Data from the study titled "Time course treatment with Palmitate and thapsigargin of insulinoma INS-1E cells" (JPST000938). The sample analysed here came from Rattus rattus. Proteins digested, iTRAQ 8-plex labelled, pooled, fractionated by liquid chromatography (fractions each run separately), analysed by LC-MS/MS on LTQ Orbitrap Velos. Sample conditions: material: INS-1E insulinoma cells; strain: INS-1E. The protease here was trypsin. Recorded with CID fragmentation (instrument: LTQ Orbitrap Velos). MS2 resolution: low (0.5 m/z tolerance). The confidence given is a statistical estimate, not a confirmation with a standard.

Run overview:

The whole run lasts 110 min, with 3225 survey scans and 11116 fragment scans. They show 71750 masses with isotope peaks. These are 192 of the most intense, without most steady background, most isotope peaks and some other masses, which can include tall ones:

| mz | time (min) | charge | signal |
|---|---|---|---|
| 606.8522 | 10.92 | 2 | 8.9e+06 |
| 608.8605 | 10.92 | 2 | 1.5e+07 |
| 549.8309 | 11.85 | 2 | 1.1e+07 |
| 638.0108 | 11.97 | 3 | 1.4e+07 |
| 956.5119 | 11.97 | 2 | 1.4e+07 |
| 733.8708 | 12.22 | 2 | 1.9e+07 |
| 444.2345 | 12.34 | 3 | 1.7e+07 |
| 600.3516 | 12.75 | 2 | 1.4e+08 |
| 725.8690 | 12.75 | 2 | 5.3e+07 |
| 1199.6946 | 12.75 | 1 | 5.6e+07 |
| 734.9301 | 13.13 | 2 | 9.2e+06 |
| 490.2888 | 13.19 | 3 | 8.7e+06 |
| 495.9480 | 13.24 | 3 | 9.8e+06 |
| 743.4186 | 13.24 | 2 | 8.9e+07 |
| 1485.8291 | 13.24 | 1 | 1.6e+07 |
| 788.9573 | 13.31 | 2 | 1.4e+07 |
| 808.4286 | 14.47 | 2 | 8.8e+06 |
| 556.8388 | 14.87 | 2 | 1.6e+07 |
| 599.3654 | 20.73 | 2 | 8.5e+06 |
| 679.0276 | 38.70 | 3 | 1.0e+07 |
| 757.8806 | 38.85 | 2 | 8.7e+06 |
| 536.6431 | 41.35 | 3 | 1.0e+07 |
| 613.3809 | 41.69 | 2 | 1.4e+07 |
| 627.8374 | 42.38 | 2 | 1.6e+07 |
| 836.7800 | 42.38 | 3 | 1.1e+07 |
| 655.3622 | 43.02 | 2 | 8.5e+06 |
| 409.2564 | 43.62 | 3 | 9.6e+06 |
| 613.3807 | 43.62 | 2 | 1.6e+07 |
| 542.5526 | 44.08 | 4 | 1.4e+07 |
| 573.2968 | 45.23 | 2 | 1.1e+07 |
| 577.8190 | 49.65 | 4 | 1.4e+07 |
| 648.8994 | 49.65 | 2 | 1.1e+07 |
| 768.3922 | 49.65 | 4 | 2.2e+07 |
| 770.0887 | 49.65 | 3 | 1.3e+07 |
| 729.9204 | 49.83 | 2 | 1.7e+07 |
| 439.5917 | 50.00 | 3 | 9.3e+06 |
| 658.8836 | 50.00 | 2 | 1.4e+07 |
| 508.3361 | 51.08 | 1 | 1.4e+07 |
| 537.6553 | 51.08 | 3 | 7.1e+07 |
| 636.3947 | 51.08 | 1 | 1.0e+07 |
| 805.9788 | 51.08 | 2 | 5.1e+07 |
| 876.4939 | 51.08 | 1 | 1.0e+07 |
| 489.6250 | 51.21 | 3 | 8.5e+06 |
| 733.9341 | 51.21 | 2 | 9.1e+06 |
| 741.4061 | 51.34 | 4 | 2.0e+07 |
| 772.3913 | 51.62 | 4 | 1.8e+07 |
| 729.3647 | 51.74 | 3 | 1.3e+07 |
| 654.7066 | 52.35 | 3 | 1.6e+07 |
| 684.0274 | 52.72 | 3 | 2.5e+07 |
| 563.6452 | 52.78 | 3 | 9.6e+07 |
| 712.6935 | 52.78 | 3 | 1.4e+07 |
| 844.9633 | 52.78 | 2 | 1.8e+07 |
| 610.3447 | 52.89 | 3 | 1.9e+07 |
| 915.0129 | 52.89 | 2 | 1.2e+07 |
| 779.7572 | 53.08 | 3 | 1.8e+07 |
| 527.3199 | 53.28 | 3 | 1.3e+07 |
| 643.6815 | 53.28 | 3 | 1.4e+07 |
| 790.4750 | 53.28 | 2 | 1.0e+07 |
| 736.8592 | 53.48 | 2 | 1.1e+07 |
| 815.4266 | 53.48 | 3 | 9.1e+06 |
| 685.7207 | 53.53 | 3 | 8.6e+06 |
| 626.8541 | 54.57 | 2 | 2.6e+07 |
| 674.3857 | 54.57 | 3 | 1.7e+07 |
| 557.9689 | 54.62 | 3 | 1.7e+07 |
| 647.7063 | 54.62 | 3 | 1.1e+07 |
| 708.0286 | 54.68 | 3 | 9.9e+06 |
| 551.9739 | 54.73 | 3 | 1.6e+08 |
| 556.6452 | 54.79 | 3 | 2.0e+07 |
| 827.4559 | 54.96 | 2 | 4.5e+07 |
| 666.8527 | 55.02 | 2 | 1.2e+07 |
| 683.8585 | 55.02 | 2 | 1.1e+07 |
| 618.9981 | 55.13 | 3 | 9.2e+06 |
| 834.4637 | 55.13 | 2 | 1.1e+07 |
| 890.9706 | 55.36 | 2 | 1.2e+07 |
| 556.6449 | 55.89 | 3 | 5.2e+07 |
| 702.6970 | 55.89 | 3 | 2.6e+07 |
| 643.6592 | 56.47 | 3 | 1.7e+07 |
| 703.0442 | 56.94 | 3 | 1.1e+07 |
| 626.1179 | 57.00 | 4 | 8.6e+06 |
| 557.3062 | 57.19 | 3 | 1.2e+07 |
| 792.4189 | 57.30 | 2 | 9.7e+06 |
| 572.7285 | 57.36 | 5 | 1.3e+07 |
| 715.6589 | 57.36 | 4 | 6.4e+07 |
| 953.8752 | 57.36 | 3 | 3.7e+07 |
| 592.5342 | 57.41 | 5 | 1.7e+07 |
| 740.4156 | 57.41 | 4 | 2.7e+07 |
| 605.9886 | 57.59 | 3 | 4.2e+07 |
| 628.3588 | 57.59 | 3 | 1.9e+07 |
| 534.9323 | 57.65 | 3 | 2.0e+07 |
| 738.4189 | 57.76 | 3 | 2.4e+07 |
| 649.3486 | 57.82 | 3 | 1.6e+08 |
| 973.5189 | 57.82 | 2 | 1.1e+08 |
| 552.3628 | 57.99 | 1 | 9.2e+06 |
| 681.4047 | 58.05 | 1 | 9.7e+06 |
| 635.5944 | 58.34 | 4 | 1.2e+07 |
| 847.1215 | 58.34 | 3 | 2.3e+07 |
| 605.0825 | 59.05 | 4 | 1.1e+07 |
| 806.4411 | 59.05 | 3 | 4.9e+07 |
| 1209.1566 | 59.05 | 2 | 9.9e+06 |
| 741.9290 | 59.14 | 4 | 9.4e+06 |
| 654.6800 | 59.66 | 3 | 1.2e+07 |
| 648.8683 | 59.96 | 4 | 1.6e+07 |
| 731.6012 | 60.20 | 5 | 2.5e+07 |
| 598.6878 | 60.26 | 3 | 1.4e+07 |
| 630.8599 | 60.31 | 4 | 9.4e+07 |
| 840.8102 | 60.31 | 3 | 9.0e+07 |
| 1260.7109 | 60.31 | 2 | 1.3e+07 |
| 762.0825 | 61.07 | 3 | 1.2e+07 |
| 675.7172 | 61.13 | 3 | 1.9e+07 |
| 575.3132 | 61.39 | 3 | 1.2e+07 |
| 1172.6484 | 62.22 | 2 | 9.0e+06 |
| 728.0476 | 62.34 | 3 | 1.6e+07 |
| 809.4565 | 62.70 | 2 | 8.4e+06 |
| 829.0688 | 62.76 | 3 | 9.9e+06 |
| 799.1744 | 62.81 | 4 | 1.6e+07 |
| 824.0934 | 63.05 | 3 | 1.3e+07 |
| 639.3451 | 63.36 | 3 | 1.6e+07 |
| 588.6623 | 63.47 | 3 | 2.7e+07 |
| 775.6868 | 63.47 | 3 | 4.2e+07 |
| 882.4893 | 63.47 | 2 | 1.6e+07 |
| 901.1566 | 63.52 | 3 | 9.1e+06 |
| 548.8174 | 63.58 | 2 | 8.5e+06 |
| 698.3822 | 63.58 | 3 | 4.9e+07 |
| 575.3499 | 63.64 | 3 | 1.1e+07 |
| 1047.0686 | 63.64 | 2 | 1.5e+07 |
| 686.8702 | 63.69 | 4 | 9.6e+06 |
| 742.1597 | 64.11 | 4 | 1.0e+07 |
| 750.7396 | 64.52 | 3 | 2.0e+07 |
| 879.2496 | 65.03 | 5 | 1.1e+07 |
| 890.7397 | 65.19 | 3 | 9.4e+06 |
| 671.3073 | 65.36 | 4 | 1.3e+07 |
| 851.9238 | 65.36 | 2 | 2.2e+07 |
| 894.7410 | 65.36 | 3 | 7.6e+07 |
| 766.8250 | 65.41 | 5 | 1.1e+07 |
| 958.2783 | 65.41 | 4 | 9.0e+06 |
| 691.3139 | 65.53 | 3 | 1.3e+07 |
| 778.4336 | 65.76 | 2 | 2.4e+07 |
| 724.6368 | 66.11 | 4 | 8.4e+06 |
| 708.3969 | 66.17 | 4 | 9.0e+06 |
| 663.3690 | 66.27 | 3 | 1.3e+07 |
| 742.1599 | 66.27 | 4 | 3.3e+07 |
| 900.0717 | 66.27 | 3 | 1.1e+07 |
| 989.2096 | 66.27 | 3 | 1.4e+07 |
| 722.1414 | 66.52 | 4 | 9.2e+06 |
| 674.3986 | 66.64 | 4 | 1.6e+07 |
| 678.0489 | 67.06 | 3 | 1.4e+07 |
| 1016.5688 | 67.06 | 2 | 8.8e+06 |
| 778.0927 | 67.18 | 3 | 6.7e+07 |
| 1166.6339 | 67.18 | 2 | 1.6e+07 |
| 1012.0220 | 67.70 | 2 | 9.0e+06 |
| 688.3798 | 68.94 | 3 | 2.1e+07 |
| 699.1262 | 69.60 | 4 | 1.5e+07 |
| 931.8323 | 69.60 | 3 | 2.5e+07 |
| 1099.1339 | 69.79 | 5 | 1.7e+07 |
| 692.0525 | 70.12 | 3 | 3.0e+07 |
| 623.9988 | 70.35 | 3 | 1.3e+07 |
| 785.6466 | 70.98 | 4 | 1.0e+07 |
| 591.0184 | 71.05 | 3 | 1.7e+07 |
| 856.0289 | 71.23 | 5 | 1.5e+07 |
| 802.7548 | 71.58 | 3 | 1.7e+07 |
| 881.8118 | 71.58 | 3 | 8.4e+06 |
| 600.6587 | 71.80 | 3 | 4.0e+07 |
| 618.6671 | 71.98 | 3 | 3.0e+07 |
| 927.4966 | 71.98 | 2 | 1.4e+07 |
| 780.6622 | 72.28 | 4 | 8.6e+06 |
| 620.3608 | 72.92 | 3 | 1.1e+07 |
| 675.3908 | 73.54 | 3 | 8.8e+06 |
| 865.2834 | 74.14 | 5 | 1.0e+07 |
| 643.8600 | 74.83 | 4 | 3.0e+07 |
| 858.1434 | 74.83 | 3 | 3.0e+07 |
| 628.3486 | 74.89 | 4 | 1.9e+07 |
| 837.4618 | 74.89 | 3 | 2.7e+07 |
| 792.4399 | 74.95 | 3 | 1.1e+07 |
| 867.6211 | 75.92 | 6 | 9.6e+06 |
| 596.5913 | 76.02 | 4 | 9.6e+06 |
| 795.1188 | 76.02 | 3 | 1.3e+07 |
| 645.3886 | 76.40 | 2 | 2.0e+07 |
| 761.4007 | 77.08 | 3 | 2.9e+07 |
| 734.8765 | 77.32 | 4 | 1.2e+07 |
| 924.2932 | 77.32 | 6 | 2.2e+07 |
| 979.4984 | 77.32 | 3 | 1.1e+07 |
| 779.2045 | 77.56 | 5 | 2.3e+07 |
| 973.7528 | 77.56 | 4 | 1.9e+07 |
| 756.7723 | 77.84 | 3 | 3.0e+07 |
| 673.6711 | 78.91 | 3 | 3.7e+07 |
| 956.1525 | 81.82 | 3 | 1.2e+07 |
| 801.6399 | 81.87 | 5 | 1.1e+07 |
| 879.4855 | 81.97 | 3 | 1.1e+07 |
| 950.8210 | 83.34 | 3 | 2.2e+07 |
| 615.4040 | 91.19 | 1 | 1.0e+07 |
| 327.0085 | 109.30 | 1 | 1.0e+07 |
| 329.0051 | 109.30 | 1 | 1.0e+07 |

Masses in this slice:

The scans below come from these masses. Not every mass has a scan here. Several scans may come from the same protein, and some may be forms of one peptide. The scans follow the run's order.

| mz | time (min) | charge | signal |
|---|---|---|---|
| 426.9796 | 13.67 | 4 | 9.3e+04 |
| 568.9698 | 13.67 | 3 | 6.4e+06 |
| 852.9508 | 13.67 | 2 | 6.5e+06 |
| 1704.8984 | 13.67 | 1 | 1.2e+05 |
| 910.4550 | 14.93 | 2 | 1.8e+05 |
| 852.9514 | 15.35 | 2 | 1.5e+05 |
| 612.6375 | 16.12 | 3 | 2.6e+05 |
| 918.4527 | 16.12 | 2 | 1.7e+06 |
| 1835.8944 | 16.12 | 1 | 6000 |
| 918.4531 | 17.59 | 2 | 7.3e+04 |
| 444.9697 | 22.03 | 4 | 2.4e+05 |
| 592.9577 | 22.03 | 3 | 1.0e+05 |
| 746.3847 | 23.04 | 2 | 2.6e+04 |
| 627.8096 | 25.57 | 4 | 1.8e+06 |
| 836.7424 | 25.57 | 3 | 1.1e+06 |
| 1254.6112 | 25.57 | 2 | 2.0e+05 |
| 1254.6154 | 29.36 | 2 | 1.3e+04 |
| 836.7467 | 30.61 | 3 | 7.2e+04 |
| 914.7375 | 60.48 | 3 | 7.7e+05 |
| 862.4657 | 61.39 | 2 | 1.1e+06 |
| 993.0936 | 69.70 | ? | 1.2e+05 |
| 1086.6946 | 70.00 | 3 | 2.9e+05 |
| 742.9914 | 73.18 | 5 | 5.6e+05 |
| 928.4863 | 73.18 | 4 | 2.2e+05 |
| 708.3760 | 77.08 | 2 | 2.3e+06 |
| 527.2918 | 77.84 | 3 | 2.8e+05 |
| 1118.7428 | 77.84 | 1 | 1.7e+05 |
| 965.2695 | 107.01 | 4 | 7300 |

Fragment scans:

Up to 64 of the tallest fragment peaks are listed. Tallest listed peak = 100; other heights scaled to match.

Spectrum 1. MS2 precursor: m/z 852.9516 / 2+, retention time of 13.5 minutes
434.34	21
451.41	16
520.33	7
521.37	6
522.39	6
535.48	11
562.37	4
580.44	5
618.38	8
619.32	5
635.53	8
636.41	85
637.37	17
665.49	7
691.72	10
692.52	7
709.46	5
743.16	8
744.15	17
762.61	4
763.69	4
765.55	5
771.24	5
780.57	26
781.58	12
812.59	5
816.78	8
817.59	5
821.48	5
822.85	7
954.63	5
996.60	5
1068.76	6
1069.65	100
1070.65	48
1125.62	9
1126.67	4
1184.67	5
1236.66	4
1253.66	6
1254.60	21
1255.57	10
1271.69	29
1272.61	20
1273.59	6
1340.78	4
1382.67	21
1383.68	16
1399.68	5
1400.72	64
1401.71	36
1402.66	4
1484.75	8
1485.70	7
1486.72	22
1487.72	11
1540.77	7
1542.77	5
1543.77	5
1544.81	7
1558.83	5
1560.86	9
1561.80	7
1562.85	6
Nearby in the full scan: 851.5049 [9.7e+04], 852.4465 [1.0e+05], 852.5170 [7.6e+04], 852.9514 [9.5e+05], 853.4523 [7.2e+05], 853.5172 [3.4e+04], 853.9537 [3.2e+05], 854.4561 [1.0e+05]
Ion assignments:
y1 451.41
y2 580.44
y3 709.46
y6 1069.65
y6++ 535.48
y7 1184.67
y8 1271.69
b1 434.34
b2 521.37
b3 636.41
b6 996.60
b7 1125.62
b8 1254.60
y2-H2O 562.37
y8-H2O 1253.66
b3-H2O 618.38
b8-H2O 1236.66
a4 665.49
b3 iso1 637.37
y6 iso1 1070.65
b7 iso1 1126.67
b8 iso1 1255.57
y8 iso1 1272.61
Match: [iTRAQ8plex]-ESDGFREEK[iTRAQ8plex]
Confidence: 99%
Source protein: Mitochondrial fission regulator (Q7TP73, Rattus norvegicus)

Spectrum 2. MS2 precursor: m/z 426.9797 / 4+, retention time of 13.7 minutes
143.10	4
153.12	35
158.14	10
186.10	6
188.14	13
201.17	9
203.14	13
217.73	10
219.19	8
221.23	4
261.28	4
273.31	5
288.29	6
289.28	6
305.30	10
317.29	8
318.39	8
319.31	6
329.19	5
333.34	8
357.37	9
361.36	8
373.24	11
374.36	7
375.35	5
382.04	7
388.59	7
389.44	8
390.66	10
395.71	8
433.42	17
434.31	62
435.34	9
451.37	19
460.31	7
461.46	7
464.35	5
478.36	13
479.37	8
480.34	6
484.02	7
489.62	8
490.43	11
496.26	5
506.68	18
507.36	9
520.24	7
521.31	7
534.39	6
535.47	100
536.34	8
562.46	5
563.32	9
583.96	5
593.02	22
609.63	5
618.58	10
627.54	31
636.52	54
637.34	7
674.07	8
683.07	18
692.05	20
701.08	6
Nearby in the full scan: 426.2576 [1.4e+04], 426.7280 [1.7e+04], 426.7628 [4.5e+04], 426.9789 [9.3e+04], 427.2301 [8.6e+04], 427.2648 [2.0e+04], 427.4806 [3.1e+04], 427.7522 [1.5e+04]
Same neutral mass as scan 1, in a different charge state and at about the same time. The peaks in common include scan 1's b1, y1 and y6++.
Ion assignments:
y1 451.37
y5++ 506.68
y6++ 535.47
y6+++ 357.37
y7++ 593.02
y8++ 636.52
b1 434.31
y4++ or y1-H2O 433.42
b7++ or y2-NH3 563.32
b8++ or y8-H2O++ 627.54
b1 iso1 435.34
Match: [iTRAQ8plex]-ESDGFREEK[iTRAQ8plex]
Confidence: 99%
Source protein: Mitochondrial fission regulator (Q7TP73, Rattus norvegicus)

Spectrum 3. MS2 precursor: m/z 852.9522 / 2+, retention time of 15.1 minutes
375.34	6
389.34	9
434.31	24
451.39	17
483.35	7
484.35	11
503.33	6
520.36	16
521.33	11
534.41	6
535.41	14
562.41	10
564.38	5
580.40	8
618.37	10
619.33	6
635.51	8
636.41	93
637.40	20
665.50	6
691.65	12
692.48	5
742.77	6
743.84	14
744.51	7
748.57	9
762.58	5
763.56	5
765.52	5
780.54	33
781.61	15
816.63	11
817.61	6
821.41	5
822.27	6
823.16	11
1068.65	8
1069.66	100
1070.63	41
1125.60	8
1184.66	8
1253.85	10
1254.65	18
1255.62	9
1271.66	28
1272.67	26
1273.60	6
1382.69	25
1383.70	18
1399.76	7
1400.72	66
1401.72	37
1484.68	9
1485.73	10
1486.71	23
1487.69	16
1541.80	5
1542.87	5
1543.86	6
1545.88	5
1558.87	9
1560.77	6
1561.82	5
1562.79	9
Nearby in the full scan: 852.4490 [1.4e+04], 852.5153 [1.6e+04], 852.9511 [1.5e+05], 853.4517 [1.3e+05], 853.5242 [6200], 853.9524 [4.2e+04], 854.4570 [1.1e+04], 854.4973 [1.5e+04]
Same neutral mass as scan 2, in a different charge state. The peaks in common include scan 2's b1, y1 and y6++.
Ion assignments:
y1 451.39
y2 580.40
y6 1069.66
y6++ 535.41
y7 1184.66
y8 1271.66
b1 434.31
b2 521.33
b3 636.41
b7 1125.60
b8 1254.65
y2-H2O 562.41
b2-H2O 503.33
b3-H2O 618.37
b3 iso1 637.40
y6 iso1 1070.63
b8 iso1 1255.62
y8 iso1 1272.67
Match: [iTRAQ8plex]-ESDGFREEK[iTRAQ8plex]
Confidence: 99%
Source protein: Mitochondrial fission regulator (Q7TP73, Rattus norvegicus)

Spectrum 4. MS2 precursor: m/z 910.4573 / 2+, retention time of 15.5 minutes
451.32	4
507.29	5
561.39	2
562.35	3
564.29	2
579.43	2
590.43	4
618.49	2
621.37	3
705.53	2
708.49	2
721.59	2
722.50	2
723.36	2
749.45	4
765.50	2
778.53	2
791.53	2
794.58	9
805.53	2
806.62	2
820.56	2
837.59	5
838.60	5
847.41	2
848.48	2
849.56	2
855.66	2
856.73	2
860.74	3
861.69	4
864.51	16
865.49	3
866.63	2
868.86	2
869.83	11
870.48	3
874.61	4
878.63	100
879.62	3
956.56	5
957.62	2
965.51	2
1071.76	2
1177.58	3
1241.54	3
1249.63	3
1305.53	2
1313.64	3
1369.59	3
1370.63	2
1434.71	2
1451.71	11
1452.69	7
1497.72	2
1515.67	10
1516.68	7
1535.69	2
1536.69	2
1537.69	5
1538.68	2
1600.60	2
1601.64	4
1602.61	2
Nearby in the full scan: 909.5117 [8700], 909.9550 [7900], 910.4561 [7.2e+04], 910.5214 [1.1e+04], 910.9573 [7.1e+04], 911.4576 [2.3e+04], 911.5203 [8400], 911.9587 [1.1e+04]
Ion assignments:
y1 451.32
y2 579.43
y5 956.56
y8 1313.64
b1 507.29
b2 621.37
b3 749.45
b4 864.51
b5 965.51
b7 1241.54
b8 1369.59
y2-NH3 562.35
y4-H2O 837.59
b4-NH3 847.41
b4 iso1 865.49
y5 iso1 957.62
b8 iso1 1370.63
Match: [iTRAQ8plex]-W[Oxidation]NQDTM[Oxidation]EQK[iTRAQ8plex]
Confidence: 90%
Source protein: Splicing factor 1 (Sf1, A0A8I6G7I2, Rattus norvegicus)

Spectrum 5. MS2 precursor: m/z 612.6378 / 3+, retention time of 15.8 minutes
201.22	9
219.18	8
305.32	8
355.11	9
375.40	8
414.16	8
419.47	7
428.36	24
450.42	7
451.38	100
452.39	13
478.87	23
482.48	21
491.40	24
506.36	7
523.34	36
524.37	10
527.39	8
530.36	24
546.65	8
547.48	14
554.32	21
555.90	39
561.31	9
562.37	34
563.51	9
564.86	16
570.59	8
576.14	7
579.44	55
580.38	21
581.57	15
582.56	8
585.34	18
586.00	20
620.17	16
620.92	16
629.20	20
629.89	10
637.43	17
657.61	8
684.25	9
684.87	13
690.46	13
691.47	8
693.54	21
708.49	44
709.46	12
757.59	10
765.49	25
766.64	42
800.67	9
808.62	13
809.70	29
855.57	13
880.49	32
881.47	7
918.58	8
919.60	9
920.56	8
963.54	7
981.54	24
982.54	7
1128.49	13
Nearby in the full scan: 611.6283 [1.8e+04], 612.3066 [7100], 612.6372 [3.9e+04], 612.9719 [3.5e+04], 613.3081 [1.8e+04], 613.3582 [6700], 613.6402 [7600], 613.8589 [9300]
Relative to scan 4, the neutral mass is about 15.99 Da heavier. The peaks in common include scan 4's y1 and y2. Moved by the same mass: that scan's b1 to 523.34, b2 to 637.43, b3 to 765.49, b4 to 880.49, b5 to 981.54.
Ion assignments:
y1 451.38
y2 579.44
y3 708.49
y4 855.57
y4++ 428.36
y5++ 478.87
y8++ 657.61
b1 523.34
b2 637.43
b3 765.49
b4 880.49
b5 981.54
b5++ 491.40
b6 1128.49
b6++ 564.86
b8++ 693.54
y2-NH3 562.37
y3-H2O 690.46
y4-H2O++ 419.47
b5-H2O 963.54
b5-H2O++ 482.48
b6-H2O++ 555.90
y1 iso1 452.39
b1 iso1 524.37
y2-NH3 iso1 563.51
y2 iso1 580.38
y3 iso1 709.46
b4 iso1 881.47
b5 iso1 982.54
Match: [iTRAQ8plex]-W[Dioxidation]NQDTM[Oxidation]EQK[iTRAQ8plex]
Confidence: 90%
Source protein: Splicing factor 1 (Sf1, A0A8I6G7I2, Rattus norvegicus)

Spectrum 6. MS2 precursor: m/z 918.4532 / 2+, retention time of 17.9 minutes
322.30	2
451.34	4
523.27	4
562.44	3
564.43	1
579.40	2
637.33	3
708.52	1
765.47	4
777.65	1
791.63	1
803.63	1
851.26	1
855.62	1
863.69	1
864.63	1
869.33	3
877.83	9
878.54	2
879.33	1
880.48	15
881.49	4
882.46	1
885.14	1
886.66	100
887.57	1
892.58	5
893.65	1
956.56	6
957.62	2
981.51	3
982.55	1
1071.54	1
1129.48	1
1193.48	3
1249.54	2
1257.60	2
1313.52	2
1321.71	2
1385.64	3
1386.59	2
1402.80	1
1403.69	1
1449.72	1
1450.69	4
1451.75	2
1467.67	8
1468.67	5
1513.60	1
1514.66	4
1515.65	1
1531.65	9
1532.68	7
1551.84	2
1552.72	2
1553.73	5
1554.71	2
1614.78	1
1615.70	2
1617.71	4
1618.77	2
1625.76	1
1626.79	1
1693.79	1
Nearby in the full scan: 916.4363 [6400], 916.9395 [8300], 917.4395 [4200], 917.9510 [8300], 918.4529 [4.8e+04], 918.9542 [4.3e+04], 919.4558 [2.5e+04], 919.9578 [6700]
Same neutral mass as scan 5, in a different charge state, but 2 min later. The peaks in common include that scan's b1, b2, b3, b4, b5, y1 and y2.
Ion assignments:
y1 451.34
y2 579.40
y5 956.56
b1 523.27
b2 637.33
b3 765.47
b4 880.48
b5 981.51
b7 1257.60
b8 1385.64
y2-NH3 562.44
b4 iso1 881.49
y5 iso1 957.62
b5 iso1 982.55
b8 iso1 1386.59
Match: [iTRAQ8plex]-W[Dioxidation]NQDTM[Oxidation]EQK[iTRAQ8plex]
Confidence: 90%
Source protein: Splicing factor 1 (Sf1, A0A8I6G7I2, Rattus norvegicus)

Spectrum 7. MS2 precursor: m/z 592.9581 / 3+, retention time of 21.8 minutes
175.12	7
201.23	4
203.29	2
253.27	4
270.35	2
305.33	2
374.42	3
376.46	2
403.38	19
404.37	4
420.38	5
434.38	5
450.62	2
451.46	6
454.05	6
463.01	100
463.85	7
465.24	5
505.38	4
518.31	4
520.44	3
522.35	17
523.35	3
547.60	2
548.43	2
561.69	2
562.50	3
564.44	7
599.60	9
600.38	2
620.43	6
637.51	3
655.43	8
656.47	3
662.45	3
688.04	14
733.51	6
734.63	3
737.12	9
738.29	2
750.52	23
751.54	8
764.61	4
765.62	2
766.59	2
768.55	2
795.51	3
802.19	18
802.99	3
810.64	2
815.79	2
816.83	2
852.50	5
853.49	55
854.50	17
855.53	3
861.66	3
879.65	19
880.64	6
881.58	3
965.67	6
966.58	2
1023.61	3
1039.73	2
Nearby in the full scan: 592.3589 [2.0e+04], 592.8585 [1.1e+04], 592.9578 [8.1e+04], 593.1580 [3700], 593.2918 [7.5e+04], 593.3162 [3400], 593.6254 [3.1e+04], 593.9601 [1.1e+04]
Ion assignments:
y1 175.12
y3 403.38
y4 518.31
y5 655.43
y7++ 463.01
y8 1039.73
y8++ 520.44
y10++ 599.60
b1 465.24
b5 853.49
b9++ 688.04
b11++ 802.19
y3 iso1 404.37
y5 iso1 656.47
b5 iso1 854.50
Match: [iTRAQ8plex]-C[Carbamidomethyl]DSADLRHDIDR
Confidence: 99%
Source protein: Mitochondrial fission regulator (Q7TP73, Rattus norvegicus)

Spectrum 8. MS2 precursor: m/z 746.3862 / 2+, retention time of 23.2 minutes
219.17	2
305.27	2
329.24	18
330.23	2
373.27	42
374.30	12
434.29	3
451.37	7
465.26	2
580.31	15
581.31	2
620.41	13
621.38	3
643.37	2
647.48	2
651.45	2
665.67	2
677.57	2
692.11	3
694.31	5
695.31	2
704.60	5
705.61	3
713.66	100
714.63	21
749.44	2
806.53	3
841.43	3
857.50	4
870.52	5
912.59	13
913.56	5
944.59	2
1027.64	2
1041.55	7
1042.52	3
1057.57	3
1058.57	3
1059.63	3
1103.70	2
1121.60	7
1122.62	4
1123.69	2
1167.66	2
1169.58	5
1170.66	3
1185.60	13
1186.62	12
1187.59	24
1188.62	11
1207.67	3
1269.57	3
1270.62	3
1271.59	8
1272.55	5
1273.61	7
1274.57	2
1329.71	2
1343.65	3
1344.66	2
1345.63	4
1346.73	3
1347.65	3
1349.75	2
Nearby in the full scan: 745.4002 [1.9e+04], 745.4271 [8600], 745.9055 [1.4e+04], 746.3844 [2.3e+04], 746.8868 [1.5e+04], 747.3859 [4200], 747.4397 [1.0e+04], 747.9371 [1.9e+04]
Ion assignments:
y1 451.37
y3 651.45
y5 912.59
y6 1027.64
b1 465.26
b3 694.31
b4 841.43
b6 1041.55
y1-NH3 434.29
b2 or y2 580.31
b3 iso1 695.31
y5 iso1 913.56
b6 iso1 1042.52
Match: [iTRAQ8plex]-C[Carbamidomethyl]DNFAEK[iTRAQ8plex]
Confidence: 90%
Source protein: BCAS3 microtubule associated cell migration factor (Bcas3, A0A8I6GK77, Rattus norvegicus)

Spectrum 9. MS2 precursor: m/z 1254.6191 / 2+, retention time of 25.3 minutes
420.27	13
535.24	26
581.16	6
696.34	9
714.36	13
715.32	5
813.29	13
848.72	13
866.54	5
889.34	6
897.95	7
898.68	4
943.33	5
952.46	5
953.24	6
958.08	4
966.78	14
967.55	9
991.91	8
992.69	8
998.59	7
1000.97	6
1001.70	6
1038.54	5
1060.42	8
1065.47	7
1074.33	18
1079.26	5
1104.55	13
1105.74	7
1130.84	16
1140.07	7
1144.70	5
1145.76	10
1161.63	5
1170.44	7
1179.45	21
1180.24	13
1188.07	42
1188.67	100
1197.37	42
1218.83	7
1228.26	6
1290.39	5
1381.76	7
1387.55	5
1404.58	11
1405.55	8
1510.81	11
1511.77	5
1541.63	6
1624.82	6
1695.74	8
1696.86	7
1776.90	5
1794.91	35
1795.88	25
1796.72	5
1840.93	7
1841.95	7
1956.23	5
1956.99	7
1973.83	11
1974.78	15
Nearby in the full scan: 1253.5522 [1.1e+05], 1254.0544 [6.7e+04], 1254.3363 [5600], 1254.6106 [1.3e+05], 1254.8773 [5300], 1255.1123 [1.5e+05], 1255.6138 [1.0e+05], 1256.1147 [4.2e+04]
Ion assignments:
y7 714.36
y8 813.29
y14 1404.58
y15 1541.63
y16 1973.83
b1 420.27
b2 535.24
b3 967.55
b4 1104.55
b5 1161.63
b6 1218.83
b7 1381.76
b8 1510.81
b9 1624.82
b10 1695.74
b10++ 848.72
b11 1794.91
b11++ 897.95
b12++ 966.78
b14++ 1038.54
b15++ 1074.33
b16++ 1130.84
b17++ 1188.07
y7-H2O 696.34
y14-NH3 1387.55
y16-NH3 1956.99
b5-NH3 1144.70
b11-H2O 1776.90
y7 iso1 715.32
b4 iso1 1105.74
y14 iso1 1405.55
b8 iso1 1511.77
b10 iso1 1696.86
b11 iso1 1795.88
y16 iso1 1974.78
Match: [iTRAQ8plex]-DDK[iTRAQ8plex]HGGYENAVHSGALDD
Confidence: 90%
Source protein: T-complex protein 1 subunit alpha (Tcp1, P28480, Rattus norvegicus)

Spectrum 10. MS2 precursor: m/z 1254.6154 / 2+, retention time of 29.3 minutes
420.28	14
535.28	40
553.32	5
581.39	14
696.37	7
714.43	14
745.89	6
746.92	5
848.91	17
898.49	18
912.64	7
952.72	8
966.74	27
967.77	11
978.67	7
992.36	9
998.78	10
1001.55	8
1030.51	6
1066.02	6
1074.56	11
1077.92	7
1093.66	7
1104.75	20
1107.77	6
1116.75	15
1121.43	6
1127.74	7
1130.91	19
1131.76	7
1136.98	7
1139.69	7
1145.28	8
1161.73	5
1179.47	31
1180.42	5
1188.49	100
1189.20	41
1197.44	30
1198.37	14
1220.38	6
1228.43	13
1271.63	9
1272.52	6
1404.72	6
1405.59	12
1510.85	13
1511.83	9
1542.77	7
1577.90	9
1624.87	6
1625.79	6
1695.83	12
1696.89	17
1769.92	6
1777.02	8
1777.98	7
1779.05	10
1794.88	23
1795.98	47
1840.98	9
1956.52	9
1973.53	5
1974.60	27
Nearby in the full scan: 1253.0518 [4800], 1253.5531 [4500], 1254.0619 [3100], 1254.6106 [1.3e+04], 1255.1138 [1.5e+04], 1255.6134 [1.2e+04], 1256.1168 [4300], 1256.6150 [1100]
Same precursor as scan 9, but 4 min later. Recurring here: that scan's b9, b10, b11, b12++, b16++, b17++, y7 and y14.
Ion assignments:
y7 714.43
y10 998.78
y11 1127.74
y14 1404.72
b1 420.28
b2 535.28
b4 1104.75
b5 1161.73
b8 1510.85
b9 1624.87
b10 1695.83
b11 1794.88
b12++ 966.74
b16++ 1130.91
b17++ 1188.49
y7-H2O 696.37
y16-H2O++ 978.67
b11-H2O 1777.02
b8 iso1 1511.83
b9 iso1 1625.79
Match: [iTRAQ8plex]-DDK[iTRAQ8plex]HGGYENAVHSGALDD
Confidence: 99%
Source protein: T-complex protein 1 subunit alpha (Tcp1, P28480, Rattus norvegicus)

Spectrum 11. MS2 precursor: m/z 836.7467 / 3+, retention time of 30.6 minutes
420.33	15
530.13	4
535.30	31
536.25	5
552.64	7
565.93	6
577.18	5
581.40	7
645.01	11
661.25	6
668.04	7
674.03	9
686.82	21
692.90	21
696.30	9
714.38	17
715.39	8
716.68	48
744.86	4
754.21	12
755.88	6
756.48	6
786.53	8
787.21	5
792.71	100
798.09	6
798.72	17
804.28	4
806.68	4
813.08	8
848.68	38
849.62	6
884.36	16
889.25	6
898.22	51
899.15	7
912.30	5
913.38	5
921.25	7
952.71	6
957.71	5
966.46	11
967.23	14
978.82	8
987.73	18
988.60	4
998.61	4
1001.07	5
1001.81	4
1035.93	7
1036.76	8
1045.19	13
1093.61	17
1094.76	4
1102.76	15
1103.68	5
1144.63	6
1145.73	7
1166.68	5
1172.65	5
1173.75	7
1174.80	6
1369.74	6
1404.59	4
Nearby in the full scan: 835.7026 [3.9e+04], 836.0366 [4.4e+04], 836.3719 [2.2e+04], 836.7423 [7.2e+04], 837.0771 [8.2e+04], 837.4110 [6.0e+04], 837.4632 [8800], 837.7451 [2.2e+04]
The same neutral mass as scan 10, in a different charge state. The peaks in common include that scan's b1, b2, b12++, y7, y10 and y14.
Ion assignments:
y6 577.18
y7 714.38
y9 884.36
y10 998.61
y14 1404.59
y16++ 987.73
y17++ 1045.19
b1 420.33
b2 535.30
b5++ 581.40
b10++ 848.68
b11++ 898.22
b12++ 966.46
b12+++ 645.01
b14+++ 692.90
b15+++ 716.68
b16+++ 754.21
b17+++ 792.71
y7-H2O 696.30
b5-NH3 1144.63
b13+++ or y13++ 674.03
y16-H2O++ or y16-NH3++ 978.82
b2 iso1 536.25
y7 iso1 715.39
Match: [iTRAQ8plex]-DDK[iTRAQ8plex]HGGYENAVHSGALDD
Confidence: 99%
Source protein: T-complex protein 1 subunit alpha (Tcp1, P28480, Rattus norvegicus)

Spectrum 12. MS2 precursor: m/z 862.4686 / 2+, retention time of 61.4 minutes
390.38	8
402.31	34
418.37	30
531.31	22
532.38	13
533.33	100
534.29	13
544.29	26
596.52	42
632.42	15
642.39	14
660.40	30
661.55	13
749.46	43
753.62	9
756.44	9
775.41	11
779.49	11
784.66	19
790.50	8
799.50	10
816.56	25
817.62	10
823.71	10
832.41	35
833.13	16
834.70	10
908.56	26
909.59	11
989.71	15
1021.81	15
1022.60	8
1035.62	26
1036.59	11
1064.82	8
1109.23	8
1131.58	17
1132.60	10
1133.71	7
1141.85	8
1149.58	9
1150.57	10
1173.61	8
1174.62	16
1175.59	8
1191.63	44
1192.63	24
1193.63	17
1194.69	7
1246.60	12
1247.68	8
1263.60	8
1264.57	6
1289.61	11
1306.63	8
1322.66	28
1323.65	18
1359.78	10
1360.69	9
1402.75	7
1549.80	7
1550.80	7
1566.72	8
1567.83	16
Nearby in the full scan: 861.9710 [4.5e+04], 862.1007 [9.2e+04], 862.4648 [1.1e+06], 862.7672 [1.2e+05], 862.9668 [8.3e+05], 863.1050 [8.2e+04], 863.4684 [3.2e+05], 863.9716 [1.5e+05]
Ion assignments:
y4 402.31
y5 531.31
y6 660.40
y7 816.56
y10 1191.63
y10++ 596.52
y11 1306.63
b1 418.37
b2 533.33
b3 632.42
b4 779.49
b5 908.56
b6 1064.82
b8 1322.66
b11 1549.80
b11++ 775.41
y6-H2O 642.39
y10-H2O 1173.61
y10-NH3 1174.62
y11-NH3 1289.61
a1 390.38
b2 iso1 534.29
y6 iso1 661.55
y7 iso1 817.62
b5 iso1 909.59
y10 iso1 1192.63
b8 iso1 1323.65
b11 iso1 1550.80
Match: [iTRAQ8plex]-IDVFEREEIGGR
Confidence: 99%
Source protein: Prenylcysteine oxidase 1 (Pcyox1, Q99ML5, Rattus norvegicus)

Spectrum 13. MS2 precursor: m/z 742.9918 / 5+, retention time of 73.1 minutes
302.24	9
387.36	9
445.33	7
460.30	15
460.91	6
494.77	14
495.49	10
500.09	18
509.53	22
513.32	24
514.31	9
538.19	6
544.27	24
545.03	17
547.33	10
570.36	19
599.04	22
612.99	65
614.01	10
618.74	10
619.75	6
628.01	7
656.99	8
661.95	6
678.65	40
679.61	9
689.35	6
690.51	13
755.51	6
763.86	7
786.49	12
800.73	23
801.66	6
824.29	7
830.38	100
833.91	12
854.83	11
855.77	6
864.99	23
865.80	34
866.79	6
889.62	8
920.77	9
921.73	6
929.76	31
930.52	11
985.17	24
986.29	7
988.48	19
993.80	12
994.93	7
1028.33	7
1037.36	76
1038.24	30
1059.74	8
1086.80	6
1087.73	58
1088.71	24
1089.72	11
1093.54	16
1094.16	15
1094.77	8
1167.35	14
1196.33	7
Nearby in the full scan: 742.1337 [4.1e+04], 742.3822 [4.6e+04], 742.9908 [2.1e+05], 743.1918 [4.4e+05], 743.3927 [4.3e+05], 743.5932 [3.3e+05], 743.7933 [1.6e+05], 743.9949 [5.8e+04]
Ion assignments:
y4 513.32
y6 755.51
y10++ 628.01
y11++ 678.65
y14++ 864.99
y15++ 929.76
y16++ 993.80
y17++ 1037.36
y18++ 1093.54
y19++ 1167.35
b3 689.35
b5 889.62
b5++ 445.33
b6 988.48
b6++ 494.77
b7 1087.73
b7++ 544.27
b8++ 612.99
a7 1059.74
y4 iso1 514.31
b7 iso1 1088.71
Match: [iTRAQ8plex]-LRDEAVVHPGFLSQEEEDTLTRELEPQLR
Confidence: 99%
Source protein: Alpha-ketoglutarate-dependent dioxygenase alkB homolog 7, mitochondrial (Alkbh7, M0R7T2, Rattus norvegicus)

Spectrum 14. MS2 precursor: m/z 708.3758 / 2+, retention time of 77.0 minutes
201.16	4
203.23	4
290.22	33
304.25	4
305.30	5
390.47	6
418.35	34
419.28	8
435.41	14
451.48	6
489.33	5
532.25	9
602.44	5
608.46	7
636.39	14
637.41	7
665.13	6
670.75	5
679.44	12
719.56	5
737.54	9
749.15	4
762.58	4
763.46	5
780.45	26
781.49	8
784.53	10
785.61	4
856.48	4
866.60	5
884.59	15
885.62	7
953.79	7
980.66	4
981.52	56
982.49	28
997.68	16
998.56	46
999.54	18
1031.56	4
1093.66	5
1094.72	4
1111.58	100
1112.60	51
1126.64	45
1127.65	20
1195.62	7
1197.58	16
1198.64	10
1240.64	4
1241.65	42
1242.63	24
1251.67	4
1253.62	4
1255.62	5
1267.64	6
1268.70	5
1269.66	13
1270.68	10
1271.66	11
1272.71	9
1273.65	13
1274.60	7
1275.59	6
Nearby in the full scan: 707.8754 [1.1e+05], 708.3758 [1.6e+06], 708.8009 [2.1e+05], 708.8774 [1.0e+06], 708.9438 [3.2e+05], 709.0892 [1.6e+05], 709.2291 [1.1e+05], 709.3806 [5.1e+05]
Ion assignments:
y2 290.22
y3 419.28
y4 532.25
y5 679.44
y6 780.45
y7 998.56
b1 418.35
b2 636.39
b3 737.54
b4 884.59
b5 997.68
b6 1126.64
b7 1241.65
y6-H2O 762.58
y6-NH3 763.46
y7-NH3 981.52
b3-H2O 719.56
b4-H2O 866.60
a1 390.47
a2 608.46
b2 iso1 637.41
y6 iso1 781.49
b4 iso1 885.62
y7-NH3 iso1 982.49
y7 iso1 999.54
b6 iso1 1127.65
b7 iso1 1242.63
Match: [iTRAQ8plex]-LW[Dioxidation]TFLEDR
Confidence: 90%
Source protein: Actin-histidine N-methyltransferase (Setd3, G3V6U9, Rattus norvegicus)

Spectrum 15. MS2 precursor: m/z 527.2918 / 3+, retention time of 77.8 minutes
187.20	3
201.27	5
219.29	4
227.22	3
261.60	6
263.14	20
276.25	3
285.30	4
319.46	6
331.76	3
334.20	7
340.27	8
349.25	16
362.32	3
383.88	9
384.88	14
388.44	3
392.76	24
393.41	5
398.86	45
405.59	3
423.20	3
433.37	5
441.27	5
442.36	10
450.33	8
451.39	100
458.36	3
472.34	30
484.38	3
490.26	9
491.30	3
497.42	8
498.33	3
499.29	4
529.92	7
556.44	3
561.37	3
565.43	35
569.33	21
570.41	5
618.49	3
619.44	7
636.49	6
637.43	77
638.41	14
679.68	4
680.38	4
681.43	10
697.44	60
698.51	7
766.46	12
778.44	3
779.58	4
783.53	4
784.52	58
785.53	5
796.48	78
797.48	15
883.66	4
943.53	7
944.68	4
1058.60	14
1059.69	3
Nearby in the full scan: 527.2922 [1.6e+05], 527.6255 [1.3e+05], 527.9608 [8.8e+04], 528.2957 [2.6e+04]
Ion assignments:
y1 451.39
b4++ 393.41
b7++ 565.43
b3-NH3 or y3-NH3 681.43
Match: [iTRAQ8plex]-HQQSPC[Carbamidomethyl]SK[iTRAQ8plex]
Confidence: 40%
Source protein: E2F transcription factor 1 (Necab3, D3ZKY0, Rattus norvegicus), if the peptide is right

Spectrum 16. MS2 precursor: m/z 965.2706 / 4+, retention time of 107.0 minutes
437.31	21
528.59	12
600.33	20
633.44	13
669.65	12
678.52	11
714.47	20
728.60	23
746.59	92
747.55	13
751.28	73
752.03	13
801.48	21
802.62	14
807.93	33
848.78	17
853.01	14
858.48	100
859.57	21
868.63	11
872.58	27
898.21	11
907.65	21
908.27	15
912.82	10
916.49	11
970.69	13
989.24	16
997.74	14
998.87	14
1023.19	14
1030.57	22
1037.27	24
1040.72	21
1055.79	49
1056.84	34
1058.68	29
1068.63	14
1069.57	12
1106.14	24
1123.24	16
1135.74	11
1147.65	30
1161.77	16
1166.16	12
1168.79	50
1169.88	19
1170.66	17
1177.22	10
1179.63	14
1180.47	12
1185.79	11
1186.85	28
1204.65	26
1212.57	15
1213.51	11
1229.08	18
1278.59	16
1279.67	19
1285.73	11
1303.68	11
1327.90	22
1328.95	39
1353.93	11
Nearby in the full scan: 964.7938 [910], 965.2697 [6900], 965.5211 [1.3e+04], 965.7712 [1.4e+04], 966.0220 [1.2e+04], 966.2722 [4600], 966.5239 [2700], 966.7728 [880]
Ion assignments:
y3 437.31
y4 600.33
y5 714.47
y6 801.48
y7 858.48
y10 1147.65
y11 1204.65
y12 1303.68
y19++ 1023.19
y20++ 1058.68
y21++ 1123.24
y22++ 1179.63
b3 633.44
b4 746.59
b7 1055.79
b8 1168.79
b10 1353.93
b11++ 751.28
b18++ 1135.74
b21++ 1278.59
b22++ 1327.90
y12-H2O 1285.73
b19-H2O++ 1177.22
b4 iso1 747.55
y6 iso1 802.62
y7 iso1 859.57
b7 iso1 1056.84
b8 iso1 1169.88
Match: [iTRAQ8plex]-IQSIPLVIGQFLEAVDQNTAIVGSTTGSNYYVR
Confidence: 99%
Source protein: 26S proteasome regulatory subunit 6B (Psmc4, Q63570, Rattus norvegicus)

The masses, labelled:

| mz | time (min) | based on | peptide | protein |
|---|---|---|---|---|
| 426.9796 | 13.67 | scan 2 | [iTRAQ8plex]-ESDGFREEK[iTRAQ8plex] | Mitochondrial fission regulator (Q7TP73) |
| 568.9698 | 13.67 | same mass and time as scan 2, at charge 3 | [iTRAQ8plex]-ESDGFREEK[iTRAQ8plex] | Mitochondrial fission regulator (Q7TP73) |
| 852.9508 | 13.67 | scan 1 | [iTRAQ8plex]-ESDGFREEK[iTRAQ8plex] | Mitochondrial fission regulator (Q7TP73) |
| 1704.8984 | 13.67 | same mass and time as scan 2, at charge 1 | [iTRAQ8plex]-ESDGFREEK[iTRAQ8plex] | Mitochondrial fission regulator (Q7TP73) |
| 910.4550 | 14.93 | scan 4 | [iTRAQ8plex]-W[Oxidation]NQDTM[Oxidation]EQK[iTRAQ8plex] | Sf1 |
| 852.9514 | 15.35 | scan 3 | [iTRAQ8plex]-ESDGFREEK[iTRAQ8plex] | Mitochondrial fission regulator (Q7TP73) |
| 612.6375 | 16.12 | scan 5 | [iTRAQ8plex]-W[Dioxidation]NQDTM[Oxidation]EQK[iTRAQ8plex] | Sf1 |
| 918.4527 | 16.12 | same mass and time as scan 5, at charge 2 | [iTRAQ8plex]-W[Dioxidation]NQDTM[Oxidation]EQK[iTRAQ8plex] | Sf1 |
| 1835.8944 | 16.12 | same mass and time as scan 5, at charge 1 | [iTRAQ8plex]-W[Dioxidation]NQDTM[Oxidation]EQK[iTRAQ8plex] | Sf1 |
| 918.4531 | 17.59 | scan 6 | [iTRAQ8plex]-W[Dioxidation]NQDTM[Oxidation]EQK[iTRAQ8plex] | Sf1 |
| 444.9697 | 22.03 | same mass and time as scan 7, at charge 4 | [iTRAQ8plex]-C[Carbamidomethyl]DSADLRHDIDR | Mitochondrial fission regulator (Q7TP73) |
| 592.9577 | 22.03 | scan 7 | [iTRAQ8plex]-C[Carbamidomethyl]DSADLRHDIDR | Mitochondrial fission regulator (Q7TP73) |
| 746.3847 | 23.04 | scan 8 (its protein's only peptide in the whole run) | [iTRAQ8plex]-C[Carbamidomethyl]DNFAEK[iTRAQ8plex] | Bcas3 (rests on one peptide) |
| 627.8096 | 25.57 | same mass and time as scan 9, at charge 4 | [iTRAQ8plex]-DDK[iTRAQ8plex]HGGYENAVHSGALDD | Tcp1 |
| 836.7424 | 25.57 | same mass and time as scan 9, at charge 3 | [iTRAQ8plex]-DDK[iTRAQ8plex]HGGYENAVHSGALDD | Tcp1 |
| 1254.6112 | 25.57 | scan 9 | [iTRAQ8plex]-DDK[iTRAQ8plex]HGGYENAVHSGALDD | Tcp1 |
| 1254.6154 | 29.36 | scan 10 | [iTRAQ8plex]-DDK[iTRAQ8plex]HGGYENAVHSGALDD | Tcp1 |
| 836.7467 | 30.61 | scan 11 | [iTRAQ8plex]-DDK[iTRAQ8plex]HGGYENAVHSGALDD | Tcp1 |
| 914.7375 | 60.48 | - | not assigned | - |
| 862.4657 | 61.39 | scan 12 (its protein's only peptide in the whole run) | [iTRAQ8plex]-IDVFEREEIGGR | Pcyox1 (rests on one peptide) |
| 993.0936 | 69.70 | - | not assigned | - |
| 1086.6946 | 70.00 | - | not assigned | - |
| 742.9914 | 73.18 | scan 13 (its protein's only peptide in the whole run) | [iTRAQ8plex]-LRDEAVVHPGFLSQEEEDTLTRELEPQLR | Alkbh7 (rests on one peptide) |
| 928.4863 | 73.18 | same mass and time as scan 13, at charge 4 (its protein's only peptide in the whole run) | [iTRAQ8plex]-LRDEAVVHPGFLSQEEEDTLTRELEPQLR | Alkbh7 (rests on one peptide) |
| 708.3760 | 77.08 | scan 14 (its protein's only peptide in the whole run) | [iTRAQ8plex]-LW[Dioxidation]TFLEDR | Setd3 (rests on one peptide) |
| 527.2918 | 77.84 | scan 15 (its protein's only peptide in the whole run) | [iTRAQ8plex]-HQQSPC[Carbamidomethyl]SK[iTRAQ8plex] (only a guess) | Necab3, if the peptide is right (rests on one peptide) |
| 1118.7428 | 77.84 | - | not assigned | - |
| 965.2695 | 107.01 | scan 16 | [iTRAQ8plex]-IQSIPLVIGQFLEAVDQNTAIVGSTTGSNYYVR | Psmc4 |

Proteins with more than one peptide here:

- Scans 1, 2, 3 and 7: 2 peptides of Mitochondrial fission regulator (Q7TP73, Rattus norvegicus). These scans cover residues 590-598 and 893-904 of its 1645 residues.